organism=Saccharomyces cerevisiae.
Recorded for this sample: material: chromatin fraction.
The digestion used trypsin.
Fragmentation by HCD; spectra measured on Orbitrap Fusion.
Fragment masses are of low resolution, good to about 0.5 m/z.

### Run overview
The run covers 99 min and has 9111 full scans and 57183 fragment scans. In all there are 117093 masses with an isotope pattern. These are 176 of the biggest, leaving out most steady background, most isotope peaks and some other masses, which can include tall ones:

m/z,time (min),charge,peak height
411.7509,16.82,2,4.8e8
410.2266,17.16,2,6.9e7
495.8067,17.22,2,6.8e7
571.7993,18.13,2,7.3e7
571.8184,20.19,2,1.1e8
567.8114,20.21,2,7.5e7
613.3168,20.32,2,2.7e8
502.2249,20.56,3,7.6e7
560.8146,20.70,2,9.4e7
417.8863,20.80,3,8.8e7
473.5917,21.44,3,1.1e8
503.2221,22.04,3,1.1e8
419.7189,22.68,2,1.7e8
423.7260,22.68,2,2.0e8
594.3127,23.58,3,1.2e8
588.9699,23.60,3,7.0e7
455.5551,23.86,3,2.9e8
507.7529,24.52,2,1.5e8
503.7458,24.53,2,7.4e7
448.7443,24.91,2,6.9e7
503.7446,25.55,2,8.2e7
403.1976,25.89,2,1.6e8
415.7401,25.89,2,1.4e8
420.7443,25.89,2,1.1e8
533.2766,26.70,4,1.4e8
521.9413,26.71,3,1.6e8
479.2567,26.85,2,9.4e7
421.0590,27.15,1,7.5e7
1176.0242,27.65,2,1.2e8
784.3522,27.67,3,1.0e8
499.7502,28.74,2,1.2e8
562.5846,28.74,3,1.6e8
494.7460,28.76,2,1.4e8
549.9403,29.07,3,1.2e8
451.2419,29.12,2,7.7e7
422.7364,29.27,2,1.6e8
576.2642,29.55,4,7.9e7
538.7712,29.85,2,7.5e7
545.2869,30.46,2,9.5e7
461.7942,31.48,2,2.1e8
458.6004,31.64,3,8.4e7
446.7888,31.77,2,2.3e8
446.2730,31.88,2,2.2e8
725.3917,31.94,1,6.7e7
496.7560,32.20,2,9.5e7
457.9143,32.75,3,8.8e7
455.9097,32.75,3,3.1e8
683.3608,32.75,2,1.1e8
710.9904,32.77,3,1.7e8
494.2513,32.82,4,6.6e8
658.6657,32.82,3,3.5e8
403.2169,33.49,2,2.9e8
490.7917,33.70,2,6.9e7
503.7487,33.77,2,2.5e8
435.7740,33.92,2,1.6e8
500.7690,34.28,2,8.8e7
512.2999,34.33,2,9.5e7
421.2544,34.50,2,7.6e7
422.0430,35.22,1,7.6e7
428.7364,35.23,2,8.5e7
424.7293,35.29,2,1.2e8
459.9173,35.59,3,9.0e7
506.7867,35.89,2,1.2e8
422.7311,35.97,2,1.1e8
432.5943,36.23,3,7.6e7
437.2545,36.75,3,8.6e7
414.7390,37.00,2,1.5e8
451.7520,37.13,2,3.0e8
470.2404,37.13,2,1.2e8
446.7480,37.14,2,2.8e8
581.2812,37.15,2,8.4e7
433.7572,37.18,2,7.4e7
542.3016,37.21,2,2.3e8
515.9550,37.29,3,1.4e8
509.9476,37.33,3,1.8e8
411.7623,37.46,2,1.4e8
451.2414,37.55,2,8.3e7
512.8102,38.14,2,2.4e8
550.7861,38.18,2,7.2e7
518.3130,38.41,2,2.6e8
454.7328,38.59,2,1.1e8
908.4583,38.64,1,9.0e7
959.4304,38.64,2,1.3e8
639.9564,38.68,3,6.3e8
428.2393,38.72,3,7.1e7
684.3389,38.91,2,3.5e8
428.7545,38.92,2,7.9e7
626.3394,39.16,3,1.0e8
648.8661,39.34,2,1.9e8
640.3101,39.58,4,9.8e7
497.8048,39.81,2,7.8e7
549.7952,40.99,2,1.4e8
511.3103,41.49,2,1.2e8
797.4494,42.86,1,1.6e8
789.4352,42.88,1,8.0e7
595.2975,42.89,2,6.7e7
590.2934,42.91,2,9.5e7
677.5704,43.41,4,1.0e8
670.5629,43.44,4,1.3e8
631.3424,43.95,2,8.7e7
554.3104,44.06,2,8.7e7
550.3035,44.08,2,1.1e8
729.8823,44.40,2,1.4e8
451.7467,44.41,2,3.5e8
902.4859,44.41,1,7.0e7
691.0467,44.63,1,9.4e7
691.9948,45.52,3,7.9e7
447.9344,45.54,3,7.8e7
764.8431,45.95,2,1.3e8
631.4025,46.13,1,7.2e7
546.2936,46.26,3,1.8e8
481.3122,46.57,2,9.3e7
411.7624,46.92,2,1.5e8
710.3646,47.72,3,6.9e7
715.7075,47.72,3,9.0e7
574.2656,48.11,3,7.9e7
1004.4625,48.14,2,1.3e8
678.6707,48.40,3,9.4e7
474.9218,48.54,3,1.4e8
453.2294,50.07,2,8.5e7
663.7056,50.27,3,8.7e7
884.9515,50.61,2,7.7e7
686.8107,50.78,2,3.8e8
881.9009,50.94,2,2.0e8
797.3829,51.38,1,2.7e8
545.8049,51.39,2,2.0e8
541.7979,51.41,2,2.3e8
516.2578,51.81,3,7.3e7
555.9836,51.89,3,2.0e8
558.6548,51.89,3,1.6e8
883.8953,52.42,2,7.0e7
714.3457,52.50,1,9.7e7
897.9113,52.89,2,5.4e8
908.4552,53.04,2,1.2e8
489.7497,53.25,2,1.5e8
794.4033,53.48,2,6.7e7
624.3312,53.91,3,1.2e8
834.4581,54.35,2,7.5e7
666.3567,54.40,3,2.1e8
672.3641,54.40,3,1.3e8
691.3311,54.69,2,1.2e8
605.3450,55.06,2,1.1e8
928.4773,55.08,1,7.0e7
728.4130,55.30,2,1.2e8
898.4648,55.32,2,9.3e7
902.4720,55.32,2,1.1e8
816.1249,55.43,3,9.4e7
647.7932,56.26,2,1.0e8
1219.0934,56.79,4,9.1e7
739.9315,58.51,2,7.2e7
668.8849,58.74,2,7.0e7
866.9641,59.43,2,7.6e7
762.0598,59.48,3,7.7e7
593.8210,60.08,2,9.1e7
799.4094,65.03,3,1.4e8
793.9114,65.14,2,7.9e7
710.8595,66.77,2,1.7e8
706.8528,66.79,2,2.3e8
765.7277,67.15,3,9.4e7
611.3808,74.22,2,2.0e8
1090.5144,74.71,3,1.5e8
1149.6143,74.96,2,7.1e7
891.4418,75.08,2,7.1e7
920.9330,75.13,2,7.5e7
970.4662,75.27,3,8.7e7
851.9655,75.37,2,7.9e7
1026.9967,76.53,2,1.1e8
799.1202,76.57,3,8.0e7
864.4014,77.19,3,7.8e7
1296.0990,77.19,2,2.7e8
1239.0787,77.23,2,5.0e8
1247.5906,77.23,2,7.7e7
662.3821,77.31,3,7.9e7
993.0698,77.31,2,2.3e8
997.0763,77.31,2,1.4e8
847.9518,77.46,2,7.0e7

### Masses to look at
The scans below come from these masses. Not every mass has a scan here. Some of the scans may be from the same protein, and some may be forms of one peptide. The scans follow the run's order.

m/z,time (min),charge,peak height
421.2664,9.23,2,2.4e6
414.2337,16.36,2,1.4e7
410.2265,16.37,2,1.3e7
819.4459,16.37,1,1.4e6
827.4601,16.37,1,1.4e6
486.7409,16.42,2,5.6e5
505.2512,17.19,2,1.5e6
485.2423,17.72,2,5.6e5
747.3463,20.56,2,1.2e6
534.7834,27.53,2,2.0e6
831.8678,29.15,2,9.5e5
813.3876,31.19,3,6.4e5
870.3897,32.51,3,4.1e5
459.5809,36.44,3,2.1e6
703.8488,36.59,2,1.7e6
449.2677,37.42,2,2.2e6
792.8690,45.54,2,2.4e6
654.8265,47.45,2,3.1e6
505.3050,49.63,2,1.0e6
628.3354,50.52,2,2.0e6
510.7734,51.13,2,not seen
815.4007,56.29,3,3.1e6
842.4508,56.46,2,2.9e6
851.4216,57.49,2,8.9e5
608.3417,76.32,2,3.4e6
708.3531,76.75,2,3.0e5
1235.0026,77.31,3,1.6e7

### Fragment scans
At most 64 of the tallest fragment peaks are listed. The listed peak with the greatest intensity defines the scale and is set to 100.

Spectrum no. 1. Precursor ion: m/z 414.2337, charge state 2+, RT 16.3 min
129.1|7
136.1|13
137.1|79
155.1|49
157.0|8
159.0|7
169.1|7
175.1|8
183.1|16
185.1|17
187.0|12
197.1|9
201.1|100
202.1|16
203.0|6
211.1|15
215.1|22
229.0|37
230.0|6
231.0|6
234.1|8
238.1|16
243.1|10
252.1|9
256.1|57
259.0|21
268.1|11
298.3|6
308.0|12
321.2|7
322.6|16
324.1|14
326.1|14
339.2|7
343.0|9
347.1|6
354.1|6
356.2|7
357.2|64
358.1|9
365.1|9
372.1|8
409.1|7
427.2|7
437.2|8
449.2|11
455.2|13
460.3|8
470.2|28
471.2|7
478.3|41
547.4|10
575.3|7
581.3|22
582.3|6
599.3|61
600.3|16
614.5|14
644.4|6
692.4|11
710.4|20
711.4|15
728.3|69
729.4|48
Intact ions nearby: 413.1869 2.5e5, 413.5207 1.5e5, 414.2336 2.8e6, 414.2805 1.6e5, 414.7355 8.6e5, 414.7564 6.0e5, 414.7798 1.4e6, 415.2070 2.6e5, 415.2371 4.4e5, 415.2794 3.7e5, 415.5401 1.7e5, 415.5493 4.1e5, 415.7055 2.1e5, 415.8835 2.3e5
Assigned peaks: y(1) (155.1), y(2) (256.1), y(3) (357.2), y(4) (470.2), y(5) (599.3), y(6) (728.3), b(2) (229.0), b(3) (358.1), b(4) (471.2), y(1)-H2O (137.1), y(2)-H2O (238.1), y(3)-H2O (339.2), y(5)-H2O (581.3), b(2)-H2O (211.1), a(2) (201.1), y(5) isotope (600.3)
Hits: {"VEELTTK[+8.0142]": "very strong, 99%"}
From: ATP-dependent RNA helicase eIF4A (TIF1, P10081)

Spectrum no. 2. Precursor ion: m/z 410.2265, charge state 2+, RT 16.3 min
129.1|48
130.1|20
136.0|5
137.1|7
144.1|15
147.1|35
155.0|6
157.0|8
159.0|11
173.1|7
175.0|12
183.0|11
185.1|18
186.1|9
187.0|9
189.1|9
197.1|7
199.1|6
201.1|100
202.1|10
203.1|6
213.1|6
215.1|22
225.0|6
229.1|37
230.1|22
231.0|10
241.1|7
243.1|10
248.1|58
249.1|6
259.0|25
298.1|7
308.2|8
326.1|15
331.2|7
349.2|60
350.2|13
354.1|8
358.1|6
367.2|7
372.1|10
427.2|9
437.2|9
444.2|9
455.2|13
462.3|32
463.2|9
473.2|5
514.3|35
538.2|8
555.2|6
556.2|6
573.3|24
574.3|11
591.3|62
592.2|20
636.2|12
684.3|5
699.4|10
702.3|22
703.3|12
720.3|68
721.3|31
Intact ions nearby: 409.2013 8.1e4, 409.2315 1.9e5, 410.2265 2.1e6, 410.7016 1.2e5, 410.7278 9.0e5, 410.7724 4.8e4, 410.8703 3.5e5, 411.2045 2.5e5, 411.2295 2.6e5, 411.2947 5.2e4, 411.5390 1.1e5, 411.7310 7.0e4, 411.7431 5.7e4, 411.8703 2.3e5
Compared with scan 1, this peptide measures about 8.01 Da lighter. Recurring here: scan 1's b(2) and b(3). Moved by the same mass: scan 1's y(1) to 147.1, y(2) to 248.1, y(3) to 349.2, y(4) to 462.3, y(5) to 591.3.
Assigned peaks: y(1) (147.1), y(2) (248.1), y(3) (349.2), y(4) (462.3), y(5) (591.3), y(6) (720.3), b(2) (229.1), b(3) (358.1), y(1)-H2O (129.1), y(3)-H2O (331.2), y(5)-H2O (573.3), y(6)-H2O (702.3), a(2) (201.1), y(3) isotope (350.2), y(4) isotope (463.2), y(5) isotope (592.2), y(6) isotope (721.3)
Hits: {"VEELTTK": "very strong, 99%"}
From: ATP-dependent RNA helicase eIF4A (TIF1, P10081)

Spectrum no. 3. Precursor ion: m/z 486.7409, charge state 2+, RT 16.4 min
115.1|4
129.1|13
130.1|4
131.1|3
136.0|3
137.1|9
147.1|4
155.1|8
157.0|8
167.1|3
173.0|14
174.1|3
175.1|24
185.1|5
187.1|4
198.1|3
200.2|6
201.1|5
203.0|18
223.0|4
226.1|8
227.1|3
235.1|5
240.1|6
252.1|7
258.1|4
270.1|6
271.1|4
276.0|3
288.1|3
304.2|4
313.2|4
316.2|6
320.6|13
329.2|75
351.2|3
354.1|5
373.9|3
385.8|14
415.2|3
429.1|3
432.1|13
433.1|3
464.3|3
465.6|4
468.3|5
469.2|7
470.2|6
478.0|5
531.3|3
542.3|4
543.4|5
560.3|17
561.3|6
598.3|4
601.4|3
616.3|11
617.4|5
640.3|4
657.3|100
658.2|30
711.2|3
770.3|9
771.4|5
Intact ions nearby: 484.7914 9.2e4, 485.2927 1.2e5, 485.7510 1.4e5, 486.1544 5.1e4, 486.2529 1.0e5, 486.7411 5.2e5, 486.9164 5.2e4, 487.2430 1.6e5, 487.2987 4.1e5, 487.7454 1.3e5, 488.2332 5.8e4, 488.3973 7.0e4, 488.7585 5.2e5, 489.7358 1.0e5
Assigned peaks: y(2) (304.2), y(3) (432.1), y(4) (560.3), y(5) (657.3), y(5) 2+ (329.2), y(6) (770.3), y(6) 2+ (385.8), b(2) (203.0), b(3) (316.2), y(1)-H2O (157.0), y(3)-NH3 (415.2), y(5)-NH3 (640.3), b(2)-H2O (185.1), a(3) (288.1), y(1) or a(2) (175.1), y(3) isotope (433.1), y(4) isotope (561.3), y(5) isotope (658.2), y(6) isotope (771.4)
Hits: {"SDLPQQER": "very strong, 99%"}
From: ATP-dependent RNA helicase eIF4A (TIF1, P10081)

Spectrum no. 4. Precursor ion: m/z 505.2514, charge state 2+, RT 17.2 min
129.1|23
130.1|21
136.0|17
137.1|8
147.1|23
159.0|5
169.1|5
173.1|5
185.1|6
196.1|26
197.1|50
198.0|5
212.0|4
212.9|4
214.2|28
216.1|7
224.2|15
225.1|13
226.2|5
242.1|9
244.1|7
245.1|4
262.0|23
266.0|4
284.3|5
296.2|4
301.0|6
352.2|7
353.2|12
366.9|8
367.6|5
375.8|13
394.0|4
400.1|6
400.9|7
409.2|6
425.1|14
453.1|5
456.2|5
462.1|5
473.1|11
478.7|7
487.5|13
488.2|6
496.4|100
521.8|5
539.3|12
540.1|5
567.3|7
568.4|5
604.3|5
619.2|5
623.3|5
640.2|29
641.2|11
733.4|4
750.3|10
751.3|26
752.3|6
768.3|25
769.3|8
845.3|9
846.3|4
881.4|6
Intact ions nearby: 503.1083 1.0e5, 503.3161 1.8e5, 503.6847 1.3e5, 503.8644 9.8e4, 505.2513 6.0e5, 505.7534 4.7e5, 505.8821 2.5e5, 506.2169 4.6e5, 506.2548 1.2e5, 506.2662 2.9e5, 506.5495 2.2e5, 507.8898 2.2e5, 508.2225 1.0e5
Assigned peaks: y(1) (147.1), y(2) (262.0), y(3) (425.1), y(4) (539.3), y(5) (640.2), y(6) (768.3), y(7) (881.4), b(2) (242.1), y(1)-H2O (129.1), y(2)-H2O (244.1), y(5)-NH3 (623.3), y(6)-H2O (750.3), y(6)-NH3 (751.3), y(6)-H2O 2+ (375.8), b(2)-H2O (224.2), b(3)-H2O (352.2), b(3)-NH3 (353.2), b(4)-H2O (453.1), b(5)-H2O (567.3), b(7)-H2O (845.3), a(2) (214.2), precursor-H2O 2+ (496.4), imm. Y (136.0), y(4) isotope (540.1), y(5) isotope (641.2), y(6)-NH3 isotope (752.3), y(6) isotope (769.3)
Hits: {"QIQTNYDK": "very strong, 99%"}
From: ATP-dependent RNA helicase eIF4A (TIF1, P10081)

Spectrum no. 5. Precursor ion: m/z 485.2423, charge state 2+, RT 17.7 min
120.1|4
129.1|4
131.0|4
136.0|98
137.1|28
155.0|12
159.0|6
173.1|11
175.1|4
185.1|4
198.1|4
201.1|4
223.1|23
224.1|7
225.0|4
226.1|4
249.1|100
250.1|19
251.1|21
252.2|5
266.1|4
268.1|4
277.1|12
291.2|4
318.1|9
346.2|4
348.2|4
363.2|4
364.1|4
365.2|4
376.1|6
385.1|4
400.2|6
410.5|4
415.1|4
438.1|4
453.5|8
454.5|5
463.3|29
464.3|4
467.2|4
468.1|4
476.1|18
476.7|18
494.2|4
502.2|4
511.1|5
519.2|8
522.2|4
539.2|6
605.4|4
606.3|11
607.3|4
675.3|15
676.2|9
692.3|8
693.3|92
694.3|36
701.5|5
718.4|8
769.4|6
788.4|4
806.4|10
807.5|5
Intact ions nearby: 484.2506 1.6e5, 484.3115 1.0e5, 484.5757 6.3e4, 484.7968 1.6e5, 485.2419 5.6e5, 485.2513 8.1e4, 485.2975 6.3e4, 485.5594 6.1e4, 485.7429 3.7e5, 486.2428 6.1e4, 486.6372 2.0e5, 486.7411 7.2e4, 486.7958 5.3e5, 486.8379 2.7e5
Assigned peaks: y(1) (155.0), y(2) (318.1), y(4) (519.2), y(5) (606.3), y(6) (693.3), y(7) (806.4), b(2) (277.1), b(3) (364.1), y(3)-NH3 (415.1), y(4)-NH3 (502.2), y(4)-H2O 2+ (251.1), y(6)-H2O (675.3), y(7)-H2O (788.4), b(3)-H2O (346.2), a(2) (249.1), precursor-H2O 2+ (476.1), y(5) isotope (607.3), y(6) isotope (694.3), y(7) isotope (807.5)
Hits: {"YISSSNYK[+8.0142]": "very strong, 99%"}
From: Nicotinate phosphoribosyltransferase (NPT1, P39683)

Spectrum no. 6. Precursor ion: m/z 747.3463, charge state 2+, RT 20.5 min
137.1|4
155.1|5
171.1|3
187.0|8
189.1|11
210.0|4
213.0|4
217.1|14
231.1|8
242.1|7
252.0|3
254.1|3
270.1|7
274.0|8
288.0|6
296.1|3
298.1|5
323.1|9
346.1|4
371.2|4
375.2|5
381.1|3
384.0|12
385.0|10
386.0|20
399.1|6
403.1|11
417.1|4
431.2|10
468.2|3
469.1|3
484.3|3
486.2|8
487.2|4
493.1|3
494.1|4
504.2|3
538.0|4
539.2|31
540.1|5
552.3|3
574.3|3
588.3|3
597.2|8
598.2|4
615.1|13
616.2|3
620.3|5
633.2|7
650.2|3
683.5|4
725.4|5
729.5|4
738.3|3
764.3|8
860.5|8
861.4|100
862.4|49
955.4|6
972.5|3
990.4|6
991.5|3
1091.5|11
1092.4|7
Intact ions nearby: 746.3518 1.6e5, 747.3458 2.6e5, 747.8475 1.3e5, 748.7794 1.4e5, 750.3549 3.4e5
Assigned peaks: y(1) (155.1), y(2) (242.1), y(3) (371.2), y(5) (539.2), y(7) (764.3), y(8) (861.4), y(8) 2+ (431.2), y(9) (990.4), y(10) (1091.5), b(2) (217.1), b(3) (274.0), b(4) (403.1), b(5) (504.2), b(6) (633.2), b(9) (955.4), y(1)-H2O (137.1), y(6)-NH3 (650.2), y(9)-H2O (972.5), b(5)-H2O (486.2), b(6)-H2O (615.1), a(2) (189.1), a(4) (375.2), precursor-H2O 2+ (738.3), y(5) isotope (540.1), b(6)-H2O isotope (616.2), y(8) isotope (862.4), y(9) isotope (991.5), y(10) isotope (1092.4)
Hits: {"SEGETEPPQPAESK[+8.0142]": "very strong, 99%"}
From: Aromatic/aminoadipate aminotransferase 1 (ARO8, P53090)

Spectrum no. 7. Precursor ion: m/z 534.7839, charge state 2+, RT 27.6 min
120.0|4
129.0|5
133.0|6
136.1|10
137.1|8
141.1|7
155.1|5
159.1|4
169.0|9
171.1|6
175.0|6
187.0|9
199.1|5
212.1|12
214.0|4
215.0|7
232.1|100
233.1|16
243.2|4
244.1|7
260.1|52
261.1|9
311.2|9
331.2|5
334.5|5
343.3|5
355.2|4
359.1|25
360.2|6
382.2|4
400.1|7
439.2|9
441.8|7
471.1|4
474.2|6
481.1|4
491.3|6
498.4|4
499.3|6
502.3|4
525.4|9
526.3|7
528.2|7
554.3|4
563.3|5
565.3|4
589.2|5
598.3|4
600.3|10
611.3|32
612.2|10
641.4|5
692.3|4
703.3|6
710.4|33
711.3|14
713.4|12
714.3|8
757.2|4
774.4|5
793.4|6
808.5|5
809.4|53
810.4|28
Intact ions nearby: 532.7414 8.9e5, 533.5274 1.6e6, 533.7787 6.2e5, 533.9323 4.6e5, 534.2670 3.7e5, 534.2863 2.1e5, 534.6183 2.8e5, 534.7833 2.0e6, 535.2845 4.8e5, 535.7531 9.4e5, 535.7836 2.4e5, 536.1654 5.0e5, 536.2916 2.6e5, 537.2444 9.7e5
Assigned peaks: y(1) (155.1), y(2) (212.1), y(3) (311.2), y(4) (382.2), y(5) (439.2), y(6) (554.3), y(7) (611.3), y(8) (710.4), y(9) (809.4), b(2) (260.1), b(3) (359.1), y(8)-H2O (692.3), a(1) (133.0), a(2) (232.1), a(3) (331.2), b(3) isotope (360.2), y(8) isotope (711.3), y(9) isotope (810.4)
Hits: {"C[+57.0215]VVVGDGAVGK[+8.0142]": "very strong, 99%"}
From: Cell division control protein 42 (CDC42, P19073)

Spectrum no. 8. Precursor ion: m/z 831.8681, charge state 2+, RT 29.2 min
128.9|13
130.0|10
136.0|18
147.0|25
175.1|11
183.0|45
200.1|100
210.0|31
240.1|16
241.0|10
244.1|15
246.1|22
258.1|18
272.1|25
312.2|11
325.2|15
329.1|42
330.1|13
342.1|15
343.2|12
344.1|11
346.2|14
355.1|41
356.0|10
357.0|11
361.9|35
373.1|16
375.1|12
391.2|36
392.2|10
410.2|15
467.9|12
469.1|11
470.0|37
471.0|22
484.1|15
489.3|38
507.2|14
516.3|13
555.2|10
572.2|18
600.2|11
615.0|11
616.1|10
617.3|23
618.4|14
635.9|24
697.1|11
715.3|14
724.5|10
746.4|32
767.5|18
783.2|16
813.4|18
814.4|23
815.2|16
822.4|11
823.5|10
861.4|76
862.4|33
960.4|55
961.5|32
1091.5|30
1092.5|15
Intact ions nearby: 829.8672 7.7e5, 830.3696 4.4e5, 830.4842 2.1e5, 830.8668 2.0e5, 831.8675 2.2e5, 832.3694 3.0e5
Assigned peaks: y(1) (147.0), y(2) (246.1), y(3) (375.1), y(4) (489.3), y(5) (617.3), y(6) (746.4), y(7) (861.4), y(8) (960.4), y(9) (1091.5), b(2) (200.1), b(3) (329.1), b(5) (572.2), b(2)-NH3 (183.0), b(3)-NH3 (312.2), b(5)-NH3 (555.2), y(7) isotope (862.4), y(8) isotope (961.5), y(9) isotope (1092.5)
Hits: {"AQEQDMVDEQNEVK": "very strong, 99%"}
From: Ino eighty subunit 1 (IES1, P43579)

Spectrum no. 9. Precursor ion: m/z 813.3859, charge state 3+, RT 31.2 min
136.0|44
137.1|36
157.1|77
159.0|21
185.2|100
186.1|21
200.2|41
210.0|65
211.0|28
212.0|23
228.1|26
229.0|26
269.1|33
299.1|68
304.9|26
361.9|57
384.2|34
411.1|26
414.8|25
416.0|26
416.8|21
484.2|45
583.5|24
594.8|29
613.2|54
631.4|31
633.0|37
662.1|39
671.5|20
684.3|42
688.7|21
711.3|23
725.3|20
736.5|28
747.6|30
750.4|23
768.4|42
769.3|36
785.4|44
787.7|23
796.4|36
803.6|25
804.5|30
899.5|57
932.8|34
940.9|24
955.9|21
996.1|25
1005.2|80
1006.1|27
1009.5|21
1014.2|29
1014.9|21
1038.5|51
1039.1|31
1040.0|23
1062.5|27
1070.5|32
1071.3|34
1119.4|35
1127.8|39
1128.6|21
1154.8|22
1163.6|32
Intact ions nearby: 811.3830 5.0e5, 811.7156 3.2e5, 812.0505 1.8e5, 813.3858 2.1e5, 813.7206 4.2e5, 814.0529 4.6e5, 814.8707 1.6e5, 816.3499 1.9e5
Assigned peaks: y(2) (269.1), y(4) (484.2), y(5) (613.2), y(6) (684.3), y(7) (785.4), y(8) (899.5), y(9) (1062.5), y(17) 2+ (1014.2), y(18) 2+ (1070.5), y(19) 2+ (1127.8), b(2) (185.2), b(3) (299.1), b(12) 2+ (688.7), a(2) (157.1), y(16)-NH3 2+ or y(16)-H2O 2+ (940.9), imm. Y (136.0)
Hits: {"IANIEQNHLDNNYNTAETNNK[+8.0142]": "very strong, 99%"}
From: Nucleoporin ASM4 (ASM4, Q05166)

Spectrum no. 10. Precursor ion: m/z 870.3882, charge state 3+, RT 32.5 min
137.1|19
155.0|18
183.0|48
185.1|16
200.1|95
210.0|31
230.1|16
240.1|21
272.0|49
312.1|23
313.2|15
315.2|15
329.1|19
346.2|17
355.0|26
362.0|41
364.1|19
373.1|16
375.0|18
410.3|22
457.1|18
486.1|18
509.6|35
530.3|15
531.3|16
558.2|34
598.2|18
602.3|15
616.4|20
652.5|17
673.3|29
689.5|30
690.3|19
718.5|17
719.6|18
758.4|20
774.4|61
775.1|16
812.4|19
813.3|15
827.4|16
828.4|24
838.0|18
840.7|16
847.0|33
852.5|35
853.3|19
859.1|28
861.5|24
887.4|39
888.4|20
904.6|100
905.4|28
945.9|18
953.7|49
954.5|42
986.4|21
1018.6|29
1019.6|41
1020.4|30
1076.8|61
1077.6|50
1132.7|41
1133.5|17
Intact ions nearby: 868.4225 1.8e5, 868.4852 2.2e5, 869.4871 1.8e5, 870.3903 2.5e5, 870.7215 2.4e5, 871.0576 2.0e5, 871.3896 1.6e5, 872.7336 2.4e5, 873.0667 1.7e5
Assigned peaks: y(1) (155.0), y(5) (598.2), y(7) (828.4), y(15) 2+ (904.6), y(16) 2+ (953.7), y(17) 2+ (1019.6), y(18) 2+ (1076.8), b(2) (200.1), b(3) (329.1), b(4) (457.1), y(1)-H2O (137.1), y(11)-H2O 2+ (652.5), b(2)-NH3 (183.0), b(3)-NH3 (312.1), y(12) 2+ or y(18) 3+ (718.5), y(14) 2+ or y(21) 3+ (847.0)
Hits: {"AQEQDMVDEQNEVK[+8.0142]ETEAENEK[+8.0142]": "very strong, 99%"}
From: Ino eighty subunit 1 (IES1, P43579)

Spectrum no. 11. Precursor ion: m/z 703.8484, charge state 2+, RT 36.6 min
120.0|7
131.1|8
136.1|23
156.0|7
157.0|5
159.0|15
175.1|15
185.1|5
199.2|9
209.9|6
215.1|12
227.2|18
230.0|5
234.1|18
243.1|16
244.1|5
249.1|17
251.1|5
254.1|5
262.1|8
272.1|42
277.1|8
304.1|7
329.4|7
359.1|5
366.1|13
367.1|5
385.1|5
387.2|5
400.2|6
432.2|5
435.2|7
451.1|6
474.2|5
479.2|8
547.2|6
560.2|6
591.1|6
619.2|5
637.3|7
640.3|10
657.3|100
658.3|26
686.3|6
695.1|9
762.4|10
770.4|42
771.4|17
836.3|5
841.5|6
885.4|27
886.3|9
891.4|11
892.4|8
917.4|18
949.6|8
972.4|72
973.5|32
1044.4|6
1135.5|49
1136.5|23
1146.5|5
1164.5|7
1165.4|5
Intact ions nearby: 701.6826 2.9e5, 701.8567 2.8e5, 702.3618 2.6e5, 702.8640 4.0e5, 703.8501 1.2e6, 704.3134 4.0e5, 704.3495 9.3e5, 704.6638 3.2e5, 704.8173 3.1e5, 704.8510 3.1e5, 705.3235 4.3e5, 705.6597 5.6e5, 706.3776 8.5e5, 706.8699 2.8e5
Compared with scan 3, the neutral mass is about 434.21 Da heavier. The peaks in common include that scan's y(2), y(3), y(4), y(5) and y(6). Moved by the same mass: scan 3's b(2) to 637.3 (b(6) here).
Assigned peaks: y(1) (175.1), y(2) (304.1), y(3) (432.2), y(4) (560.2), y(5) (657.3), y(6) (770.4), y(7) (885.4), y(8) (972.4), y(9) (1135.5), b(2) (159.0), b(3) (272.1), b(4) (435.2), b(6) (637.3), y(5)-NH3 (640.3), b(3)-H2O (254.1), b(6)-H2O (619.2), a(2) (131.1), precursor-H2O 2+ (695.1), imm. Y (136.1), y(5) isotope (658.3), y(6) isotope (771.4), y(7) isotope (886.3), y(8) isotope (973.5), y(9) isotope (1136.5)
Hits: {"SAIYSDLPQQER": "very strong, 99%"}
From: ATP-dependent RNA helicase eIF4A (TIF1, P10081)

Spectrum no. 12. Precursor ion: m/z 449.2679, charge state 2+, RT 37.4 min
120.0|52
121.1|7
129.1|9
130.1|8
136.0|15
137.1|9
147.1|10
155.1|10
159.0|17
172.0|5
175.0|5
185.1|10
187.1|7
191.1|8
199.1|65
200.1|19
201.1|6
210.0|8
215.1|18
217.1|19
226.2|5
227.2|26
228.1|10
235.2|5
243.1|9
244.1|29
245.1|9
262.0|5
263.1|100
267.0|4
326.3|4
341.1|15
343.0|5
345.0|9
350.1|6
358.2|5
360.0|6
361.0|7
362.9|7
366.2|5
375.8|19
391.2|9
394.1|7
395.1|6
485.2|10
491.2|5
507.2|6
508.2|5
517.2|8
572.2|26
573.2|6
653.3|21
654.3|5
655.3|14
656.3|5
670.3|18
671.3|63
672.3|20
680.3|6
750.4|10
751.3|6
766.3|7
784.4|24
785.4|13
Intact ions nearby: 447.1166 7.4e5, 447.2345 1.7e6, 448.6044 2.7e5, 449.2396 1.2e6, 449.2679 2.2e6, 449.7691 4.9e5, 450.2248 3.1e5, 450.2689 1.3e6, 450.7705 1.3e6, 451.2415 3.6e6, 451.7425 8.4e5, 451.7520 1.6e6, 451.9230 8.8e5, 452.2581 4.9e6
Assigned peaks: y(1) (155.1), y(2) (341.1), y(4) (485.2), y(4) 2+ (243.1), y(5) (572.2), y(6) (671.3), y(7) (784.4), b(2) (227.2), b(3) (326.3), y(6)-H2O (653.3), y(7)-H2O (766.3), a(2) (199.1), imm. W (159.0), y(5) isotope (573.2), y(6) isotope (672.3), y(7) isotope (785.4)
Hits: {"ILVSGSWK[+8.0142]": "very strong, 99%"}
From: Nicotinate phosphoribosyltransferase (NPT1, P39683)

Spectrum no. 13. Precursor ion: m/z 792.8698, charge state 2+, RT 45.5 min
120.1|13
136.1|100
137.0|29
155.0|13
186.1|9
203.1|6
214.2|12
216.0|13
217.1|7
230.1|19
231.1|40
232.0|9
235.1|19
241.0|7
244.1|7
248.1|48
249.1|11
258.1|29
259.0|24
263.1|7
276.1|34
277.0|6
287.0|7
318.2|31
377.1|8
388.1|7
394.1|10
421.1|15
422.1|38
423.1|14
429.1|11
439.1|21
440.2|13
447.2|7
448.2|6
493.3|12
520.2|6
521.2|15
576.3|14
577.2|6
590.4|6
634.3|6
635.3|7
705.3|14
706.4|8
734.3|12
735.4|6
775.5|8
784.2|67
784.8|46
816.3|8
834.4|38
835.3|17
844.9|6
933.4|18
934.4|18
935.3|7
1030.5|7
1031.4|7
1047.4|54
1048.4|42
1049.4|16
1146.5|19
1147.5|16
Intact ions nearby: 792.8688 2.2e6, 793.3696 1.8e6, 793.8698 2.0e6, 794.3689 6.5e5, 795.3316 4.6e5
Assigned peaks: y(1) (155.0), y(2) (318.2), y(3) (447.2), y(4) (576.3), y(5) (705.3), y(6) (834.4), y(7) (933.4), y(8) (1047.4), y(9) (1146.5), b(2) (276.1), b(3) (439.1), y(3)-H2O (429.1), y(6)-H2O (816.3), y(8)-NH3 (1030.5), b(2)-H2O (258.1), b(3)-H2O (421.1), b(3)-NH3 (422.1), b(4)-H2O (520.2), b(4)-NH3 (521.2), b(5)-H2O (634.3), b(5)-NH3 (635.3), b(6)-NH3 (734.3), a(2) (248.1), precursor-H2O 2+ (784.2), precursor-NH3 2+ (784.8), imm. F (120.1), imm. Y (136.1), b(3)-NH3 isotope (423.1), y(4) isotope (577.2), y(5) isotope (706.4), b(6)-NH3 isotope (735.4), y(6) isotope (835.3), y(8) isotope (1048.4), y(9) isotope (1147.5)
Hits: {"QFYVNVEEEEYK[+8.0142]": "very strong, 99%"}
From: ATP-dependent RNA helicase eIF4A (TIF1, P10081)

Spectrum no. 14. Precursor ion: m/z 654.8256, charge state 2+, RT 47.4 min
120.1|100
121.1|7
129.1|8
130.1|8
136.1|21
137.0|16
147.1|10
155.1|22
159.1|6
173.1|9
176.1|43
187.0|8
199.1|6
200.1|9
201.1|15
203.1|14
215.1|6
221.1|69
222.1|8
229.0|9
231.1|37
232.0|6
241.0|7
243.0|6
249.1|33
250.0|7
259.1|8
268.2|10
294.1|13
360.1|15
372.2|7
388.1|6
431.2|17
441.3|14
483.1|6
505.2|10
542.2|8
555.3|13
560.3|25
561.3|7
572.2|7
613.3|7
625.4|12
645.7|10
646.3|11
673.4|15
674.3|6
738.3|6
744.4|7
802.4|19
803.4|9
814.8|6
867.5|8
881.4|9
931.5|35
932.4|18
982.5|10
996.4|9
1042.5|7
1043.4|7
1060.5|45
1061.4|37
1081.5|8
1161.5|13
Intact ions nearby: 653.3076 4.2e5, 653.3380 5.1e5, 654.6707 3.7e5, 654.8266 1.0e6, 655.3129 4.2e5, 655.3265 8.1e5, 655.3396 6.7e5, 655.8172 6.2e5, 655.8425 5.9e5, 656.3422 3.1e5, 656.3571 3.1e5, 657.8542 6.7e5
Assigned peaks: y(1) (155.1), y(2) (268.2), y(3) (431.2), y(4) (560.3), y(5) (673.4), y(6) (802.4), y(7) (931.5), y(8) (1060.5), y(9) (1161.5), b(2) (249.1), y(4)-H2O (542.2), y(8)-H2O (1042.5), y(8)-NH3 (1043.4), y(9)-H2O 2+ (572.2), b(2)-H2O (231.1), b(3)-H2O (360.1), a(2) (221.1), precursor-H2O 2+ (645.7), imm. Y (136.1), y(4) isotope (561.3), y(5) isotope (674.3), y(6) isotope (803.4), y(7) isotope (932.4), y(8) isotope (1061.4)
Hits: {"FTEEEIEYLK[+8.0142]": "very strong, 99%"}
From: Nicotinate phosphoribosyltransferase (NPT1, P39683)

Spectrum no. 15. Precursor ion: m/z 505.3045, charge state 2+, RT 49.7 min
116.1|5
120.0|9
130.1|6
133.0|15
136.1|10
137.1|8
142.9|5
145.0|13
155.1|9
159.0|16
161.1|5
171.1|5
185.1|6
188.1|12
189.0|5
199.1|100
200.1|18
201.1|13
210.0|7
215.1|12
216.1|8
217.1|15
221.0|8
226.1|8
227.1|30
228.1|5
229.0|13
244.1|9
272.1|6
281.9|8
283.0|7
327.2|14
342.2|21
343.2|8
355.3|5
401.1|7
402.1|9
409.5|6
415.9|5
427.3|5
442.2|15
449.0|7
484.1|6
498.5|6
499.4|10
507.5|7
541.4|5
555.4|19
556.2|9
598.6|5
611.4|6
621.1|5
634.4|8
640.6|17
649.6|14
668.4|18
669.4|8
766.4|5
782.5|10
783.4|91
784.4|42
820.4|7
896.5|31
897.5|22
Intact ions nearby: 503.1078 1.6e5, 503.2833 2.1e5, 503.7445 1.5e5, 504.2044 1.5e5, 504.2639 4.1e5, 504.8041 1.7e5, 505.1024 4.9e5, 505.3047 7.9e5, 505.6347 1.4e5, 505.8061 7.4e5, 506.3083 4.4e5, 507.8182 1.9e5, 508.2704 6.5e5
Assigned peaks: y(1) (155.1), y(2) (226.1), y(3) (327.2), y(4) (442.2), y(5) (555.4), y(6) (668.4), y(7) (783.4), y(8) (896.5), b(2) (227.1), b(3) (342.2), a(2) (199.1), a(4) (427.3), y(5) isotope (556.2), y(6) isotope (669.4), y(8) isotope (897.5)
Hits: {"ILDLIDTAK[+8.0142]": "very strong, 99%"}
From: 6-phosphogluconolactonase-like protein 2 (SOL2, P37262)

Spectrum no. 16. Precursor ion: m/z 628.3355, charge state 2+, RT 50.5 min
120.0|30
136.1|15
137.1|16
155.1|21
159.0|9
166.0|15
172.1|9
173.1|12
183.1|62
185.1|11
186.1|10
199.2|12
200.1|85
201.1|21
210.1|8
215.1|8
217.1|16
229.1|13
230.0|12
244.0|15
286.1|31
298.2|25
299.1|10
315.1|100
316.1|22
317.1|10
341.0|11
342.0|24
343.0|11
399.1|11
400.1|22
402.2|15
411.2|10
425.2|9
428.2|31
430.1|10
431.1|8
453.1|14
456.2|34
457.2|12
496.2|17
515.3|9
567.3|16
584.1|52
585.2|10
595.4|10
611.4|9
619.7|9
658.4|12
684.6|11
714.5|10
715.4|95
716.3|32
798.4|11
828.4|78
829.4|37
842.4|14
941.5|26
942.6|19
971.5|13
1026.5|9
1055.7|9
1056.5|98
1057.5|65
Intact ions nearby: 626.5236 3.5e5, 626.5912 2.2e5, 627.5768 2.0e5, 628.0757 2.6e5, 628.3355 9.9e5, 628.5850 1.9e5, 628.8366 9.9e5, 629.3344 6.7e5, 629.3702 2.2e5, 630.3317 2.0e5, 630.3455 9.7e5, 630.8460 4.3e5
Assigned peaks: y(1) (155.1), y(2) (286.1), y(3) (399.1), y(4) (456.2), y(6) (715.4), y(7) (828.4), y(8) (941.5), y(9) (1056.5), b(2) (200.1), b(3) (315.1), b(4) (428.2), y(1)-H2O (137.1), y(5)-NH3 (567.3), b(2)-NH3 (183.1), b(3)-NH3 (298.2), b(4)-NH3 (411.2), a(2) (172.1), a(4) (400.1), y(4) isotope (457.2), y(6) isotope (716.3), y(7) isotope (829.4), y(8) isotope (942.6), y(9) isotope (1057.5)
Hits: {"AQDLIMQGIMK[+8.0142]": "very strong, 99%"}
From: Nicotinate phosphoribosyltransferase (NPT1, P39683)

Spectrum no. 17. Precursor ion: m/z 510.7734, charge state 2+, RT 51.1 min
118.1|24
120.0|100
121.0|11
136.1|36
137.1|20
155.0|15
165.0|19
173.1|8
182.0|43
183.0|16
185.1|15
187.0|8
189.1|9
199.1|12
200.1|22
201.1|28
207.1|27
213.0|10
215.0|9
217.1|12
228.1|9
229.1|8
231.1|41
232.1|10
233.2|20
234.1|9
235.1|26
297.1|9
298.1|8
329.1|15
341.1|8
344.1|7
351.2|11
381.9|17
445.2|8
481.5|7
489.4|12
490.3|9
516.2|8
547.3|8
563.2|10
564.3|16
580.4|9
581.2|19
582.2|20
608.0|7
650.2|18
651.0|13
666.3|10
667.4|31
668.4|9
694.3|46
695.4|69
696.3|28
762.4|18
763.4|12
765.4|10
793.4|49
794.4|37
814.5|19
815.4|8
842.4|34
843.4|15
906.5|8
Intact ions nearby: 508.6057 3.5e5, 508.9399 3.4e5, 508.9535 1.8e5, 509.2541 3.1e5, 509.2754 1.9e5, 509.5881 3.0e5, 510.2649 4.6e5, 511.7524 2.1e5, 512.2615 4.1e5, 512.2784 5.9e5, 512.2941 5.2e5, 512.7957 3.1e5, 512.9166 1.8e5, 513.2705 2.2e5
Assigned peaks: nothing assigned
Hits: none found

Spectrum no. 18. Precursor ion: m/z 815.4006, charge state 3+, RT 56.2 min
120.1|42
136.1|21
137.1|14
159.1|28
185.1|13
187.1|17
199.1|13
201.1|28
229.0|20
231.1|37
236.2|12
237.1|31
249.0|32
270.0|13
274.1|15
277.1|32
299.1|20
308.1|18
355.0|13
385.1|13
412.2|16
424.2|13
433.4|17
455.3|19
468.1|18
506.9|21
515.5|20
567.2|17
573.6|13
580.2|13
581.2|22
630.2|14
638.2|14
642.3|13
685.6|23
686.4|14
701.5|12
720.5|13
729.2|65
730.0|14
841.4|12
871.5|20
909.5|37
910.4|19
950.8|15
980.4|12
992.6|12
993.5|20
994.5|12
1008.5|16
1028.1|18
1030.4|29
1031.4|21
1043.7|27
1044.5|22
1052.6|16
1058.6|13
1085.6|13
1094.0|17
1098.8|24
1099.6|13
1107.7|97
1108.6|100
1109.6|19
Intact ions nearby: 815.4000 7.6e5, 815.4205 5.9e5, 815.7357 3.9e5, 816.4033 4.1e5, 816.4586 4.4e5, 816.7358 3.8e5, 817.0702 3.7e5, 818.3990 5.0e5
Assigned peaks: y(2) (231.1), y(6) (701.5), y(8) (871.5), b(2) (237.1), b(3) (308.1), b(4) (468.1), b(5) (581.2), b(10) (1030.4), b(12) 2+ (630.2), b(18) 2+ (950.8), b(20) 2+ (1043.7), b(21) 2+ (1107.7), y(4)-H2O (412.2), imm. F (120.1), b(10) isotope (1031.4)
Hits: {"VHAC[+57.0215]IGGTSFVEDAEGLRDAQIV": "very strong, 99%"}
From: ATP-dependent RNA helicase eIF4A (TIF1, P10081)

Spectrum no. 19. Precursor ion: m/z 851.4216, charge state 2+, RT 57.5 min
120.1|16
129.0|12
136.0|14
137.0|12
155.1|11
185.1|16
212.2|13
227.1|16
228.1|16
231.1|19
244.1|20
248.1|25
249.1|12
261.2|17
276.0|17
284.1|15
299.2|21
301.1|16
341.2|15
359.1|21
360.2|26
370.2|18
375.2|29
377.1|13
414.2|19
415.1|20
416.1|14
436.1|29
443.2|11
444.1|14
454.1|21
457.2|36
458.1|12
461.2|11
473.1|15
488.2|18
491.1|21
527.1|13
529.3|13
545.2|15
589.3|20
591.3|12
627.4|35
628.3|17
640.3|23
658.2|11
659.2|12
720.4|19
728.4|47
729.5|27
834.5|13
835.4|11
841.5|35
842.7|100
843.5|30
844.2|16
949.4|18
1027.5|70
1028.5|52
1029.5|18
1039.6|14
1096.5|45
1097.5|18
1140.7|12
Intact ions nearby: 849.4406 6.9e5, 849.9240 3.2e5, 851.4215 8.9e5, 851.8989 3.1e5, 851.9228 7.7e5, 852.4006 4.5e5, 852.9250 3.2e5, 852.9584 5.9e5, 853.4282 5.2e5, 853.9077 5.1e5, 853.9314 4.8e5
Assigned peaks: y(1) (155.1), y(2) (212.2), y(3) (299.2), y(4) (370.2), y(5) (457.2), y(7) (627.4), y(8) (728.4), y(9) (841.5), y(10) (1027.5), y(11) (1140.7), b(2) (244.1), b(3) (301.1), b(4) (461.2), b(2)-NH3 (227.1), b(3)-NH3 (284.1), b(4)-H2O (443.2), b(4)-NH3 (444.1), b(5)-NH3 (545.2), b(6)-NH3 (658.2), precursor-H2O 2+ (842.7), y(5) isotope (458.1), y(7) isotope (628.3), y(8) isotope (729.5), y(10) isotope (1028.5)
Hits: {"QDGC[+57.0215]TIWLTGLSASGK[+8.0142]": "very strong, 99%"}
From: Adenylyl-sulfate kinase (MET14, Q02196)

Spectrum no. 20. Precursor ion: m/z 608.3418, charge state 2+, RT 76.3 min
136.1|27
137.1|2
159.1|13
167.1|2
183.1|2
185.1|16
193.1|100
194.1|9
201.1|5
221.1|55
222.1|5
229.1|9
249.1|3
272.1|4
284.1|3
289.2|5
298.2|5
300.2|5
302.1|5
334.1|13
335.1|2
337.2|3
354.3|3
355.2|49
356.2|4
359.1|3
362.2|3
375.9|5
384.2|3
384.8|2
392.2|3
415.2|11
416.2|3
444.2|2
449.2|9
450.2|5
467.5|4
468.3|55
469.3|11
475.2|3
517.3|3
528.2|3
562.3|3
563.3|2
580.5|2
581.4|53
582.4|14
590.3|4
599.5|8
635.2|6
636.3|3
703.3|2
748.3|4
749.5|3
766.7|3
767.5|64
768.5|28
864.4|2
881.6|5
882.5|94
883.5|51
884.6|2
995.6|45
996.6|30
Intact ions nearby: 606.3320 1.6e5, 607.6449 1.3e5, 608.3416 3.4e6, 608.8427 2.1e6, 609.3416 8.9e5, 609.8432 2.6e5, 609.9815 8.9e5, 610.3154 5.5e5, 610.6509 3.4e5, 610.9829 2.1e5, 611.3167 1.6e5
Assigned peaks: y(1) (185.1), y(2) (298.2), y(3) (355.2), y(4) (468.3), y(5) (581.4), y(6) (767.5), y(6) 2+ (384.2), y(7) (882.5), y(8) (995.6), b(2) (221.1), b(3) (334.1), b(4) (449.2), b(5) (635.2), b(6) (748.3), y(1)-H2O (167.1), y(3)-H2O (337.2), y(7)-H2O (864.4), a(2) (193.1), precursor-H2O 2+ (599.5), imm. Y (136.1), imm. W (159.1), y(3) isotope (356.2), y(4) isotope (469.3), y(5) isotope (582.4), b(5) isotope (636.3), y(6) isotope (768.5), y(7) isotope (883.5), y(8) isotope (996.6)
Hits: {"GYLDWLLGLR[+10.0083]": "very strong, 99%"}
From: Aromatic/aminoadipate aminotransferase 1 (ARO8, P53090)

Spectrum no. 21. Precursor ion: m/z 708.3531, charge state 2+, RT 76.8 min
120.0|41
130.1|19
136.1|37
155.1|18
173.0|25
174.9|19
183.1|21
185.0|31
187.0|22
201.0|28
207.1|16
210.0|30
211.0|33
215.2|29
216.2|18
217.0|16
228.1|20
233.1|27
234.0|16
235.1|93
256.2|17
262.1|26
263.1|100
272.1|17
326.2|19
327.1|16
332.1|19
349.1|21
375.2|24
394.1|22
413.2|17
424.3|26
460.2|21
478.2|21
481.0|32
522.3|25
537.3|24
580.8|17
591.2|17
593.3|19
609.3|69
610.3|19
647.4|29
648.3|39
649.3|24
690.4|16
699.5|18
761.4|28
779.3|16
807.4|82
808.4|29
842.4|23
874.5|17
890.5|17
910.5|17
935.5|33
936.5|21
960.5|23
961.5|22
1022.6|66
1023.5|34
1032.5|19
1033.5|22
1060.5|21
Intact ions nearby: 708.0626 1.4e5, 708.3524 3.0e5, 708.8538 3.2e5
Assigned peaks: y(2) (262.1), y(3) (375.2), y(4) (522.3), y(5) (609.3), y(8) (935.5), y(9) (1022.6), b(2) (263.1), b(3) (394.1), b(4) (481.0), b(5)-H2O (591.2), a(2) (235.1), y(6)-H2O or b(6)-H2O (690.4), y(7) or b(7) (807.4), precursor-H2O 2+ (699.5), imm. F (120.0), y(5) isotope (610.3), y(8) isotope (936.5), y(9) isotope (1023.5)
Hits: {"DFMSQVVSFISR": "very strong, 99%"}
From: Cell morphogenesis protein PAG1 (TAO3, P40468)

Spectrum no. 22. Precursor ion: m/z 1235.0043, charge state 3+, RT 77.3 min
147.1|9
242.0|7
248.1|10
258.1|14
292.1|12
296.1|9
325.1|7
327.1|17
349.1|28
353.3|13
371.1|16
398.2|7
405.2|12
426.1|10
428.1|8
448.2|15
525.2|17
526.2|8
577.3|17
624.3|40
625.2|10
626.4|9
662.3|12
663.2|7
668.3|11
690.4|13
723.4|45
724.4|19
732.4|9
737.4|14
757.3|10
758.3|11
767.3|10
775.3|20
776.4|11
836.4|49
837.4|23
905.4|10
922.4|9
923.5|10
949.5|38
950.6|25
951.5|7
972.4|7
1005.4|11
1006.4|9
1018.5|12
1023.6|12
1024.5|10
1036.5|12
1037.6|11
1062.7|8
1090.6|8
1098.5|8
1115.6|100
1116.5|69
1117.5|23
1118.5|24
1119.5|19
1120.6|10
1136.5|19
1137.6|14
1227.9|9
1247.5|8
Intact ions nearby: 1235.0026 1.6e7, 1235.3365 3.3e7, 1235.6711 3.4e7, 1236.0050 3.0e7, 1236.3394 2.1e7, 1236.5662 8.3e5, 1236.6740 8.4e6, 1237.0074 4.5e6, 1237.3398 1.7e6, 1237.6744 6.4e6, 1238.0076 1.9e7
Assigned peaks: y(1) (147.1), y(2) (248.1), y(3) (349.1), y(4) (448.2), y(5) (577.3), y(6) (690.4), y(9) (1018.5), y(10) (1115.6), y(11) 2+ (624.3), y(23) 2+ (1227.9), b(2) (258.1), b(3) (371.1), b(5) (662.3), b(6) (775.3), b(7) (922.4), b(8) (1023.6), b(9) (1136.5), y(10)-NH3 (1098.5), b(6)-H2O (757.3), b(6)-NH3 (758.3), b(7)-NH3 (905.4), b(9)-H2O (1118.5), b(19)-H2O 2+ (1090.6), b(6) isotope (776.4), y(10) isotope (1116.5), b(9) isotope (1137.6)
Hits: {"EQIYQIFTLLPPTTQVVLLSATMPNDVLEVTTK": "very strong, 99%"}
From: ATP-dependent RNA helicase eIF4A (TIF1, P10081)

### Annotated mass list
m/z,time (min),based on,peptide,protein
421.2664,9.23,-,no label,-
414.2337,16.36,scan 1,VEELTTK[+8.0142],TIF1
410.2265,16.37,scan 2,VEELTTK,TIF1
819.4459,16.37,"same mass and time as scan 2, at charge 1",VEELTTK,TIF1
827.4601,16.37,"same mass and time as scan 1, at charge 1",VEELTTK[+8.0142],TIF1
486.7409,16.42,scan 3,SDLPQQER,TIF1
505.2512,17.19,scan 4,QIQTNYDK,TIF1
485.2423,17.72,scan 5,YISSSNYK[+8.0142],NPT1
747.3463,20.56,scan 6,SEGETEPPQPAESK[+8.0142],ARO8
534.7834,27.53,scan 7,C[+57.0215]VVVGDGAVGK[+8.0142],CDC42
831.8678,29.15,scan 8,AQEQDMVDEQNEVK,IES1
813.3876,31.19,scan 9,IANIEQNHLDNNYNTAETNNK[+8.0142],ASM4
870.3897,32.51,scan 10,AQEQDMVDEQNEVK[+8.0142]ETEAENEK[+8.0142],IES1
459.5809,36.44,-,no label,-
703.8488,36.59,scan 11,SAIYSDLPQQER,TIF1
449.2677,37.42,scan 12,ILVSGSWK[+8.0142],NPT1
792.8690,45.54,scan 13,QFYVNVEEEEYK[+8.0142],TIF1
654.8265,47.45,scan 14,FTEEEIEYLK[+8.0142],NPT1
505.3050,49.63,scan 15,ILDLIDTAK[+8.0142],SOL2
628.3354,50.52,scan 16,AQDLIMQGIMK[+8.0142],NPT1
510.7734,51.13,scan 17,no label,-
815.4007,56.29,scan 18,VHAC[+57.0215]IGGTSFVEDAEGLRDAQIV,TIF1
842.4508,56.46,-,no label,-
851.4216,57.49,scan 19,QDGC[+57.0215]TIWLTGLSASGK[+8.0142],MET14
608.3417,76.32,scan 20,GYLDWLLGLR[+10.0083],ARO8
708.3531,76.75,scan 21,DFMSQVVSFISR,TAO3
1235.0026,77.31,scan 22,EQIYQIFTLLPPTTQVVLLSATMPNDVLEVTTK,TIF1

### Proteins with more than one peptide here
- Scans 1, 2, 3, 4, 11, 13, 18 and 22: 7 peptides of ATP-dependent RNA helicase eIF4A (TIF1, P10081). These scans cover residues 12-19, 121-143, 182-214, 236-247, 273-279 and 288-299 of its 395 residues.
- Scans 5, 12, 14 and 16: 4 peptides of Nicotinate phosphoribosyltransferase (NPT1, P39683). These scans cover residues 65-74, 87-94, 119-126 and 187-197 of its 429 residues.
- Scans 6 and 20: 2 peptides of Aromatic/aminoadipate aminotransferase 1 (ARO8, P53090). These scans cover residues 356-365 and 446-459 of its 500 residues.
- Scans 8 and 10: 2 peptides of Ino eighty subunit 1 (IES1, P43579). These scans cover residues 349-370 of its 692 residues.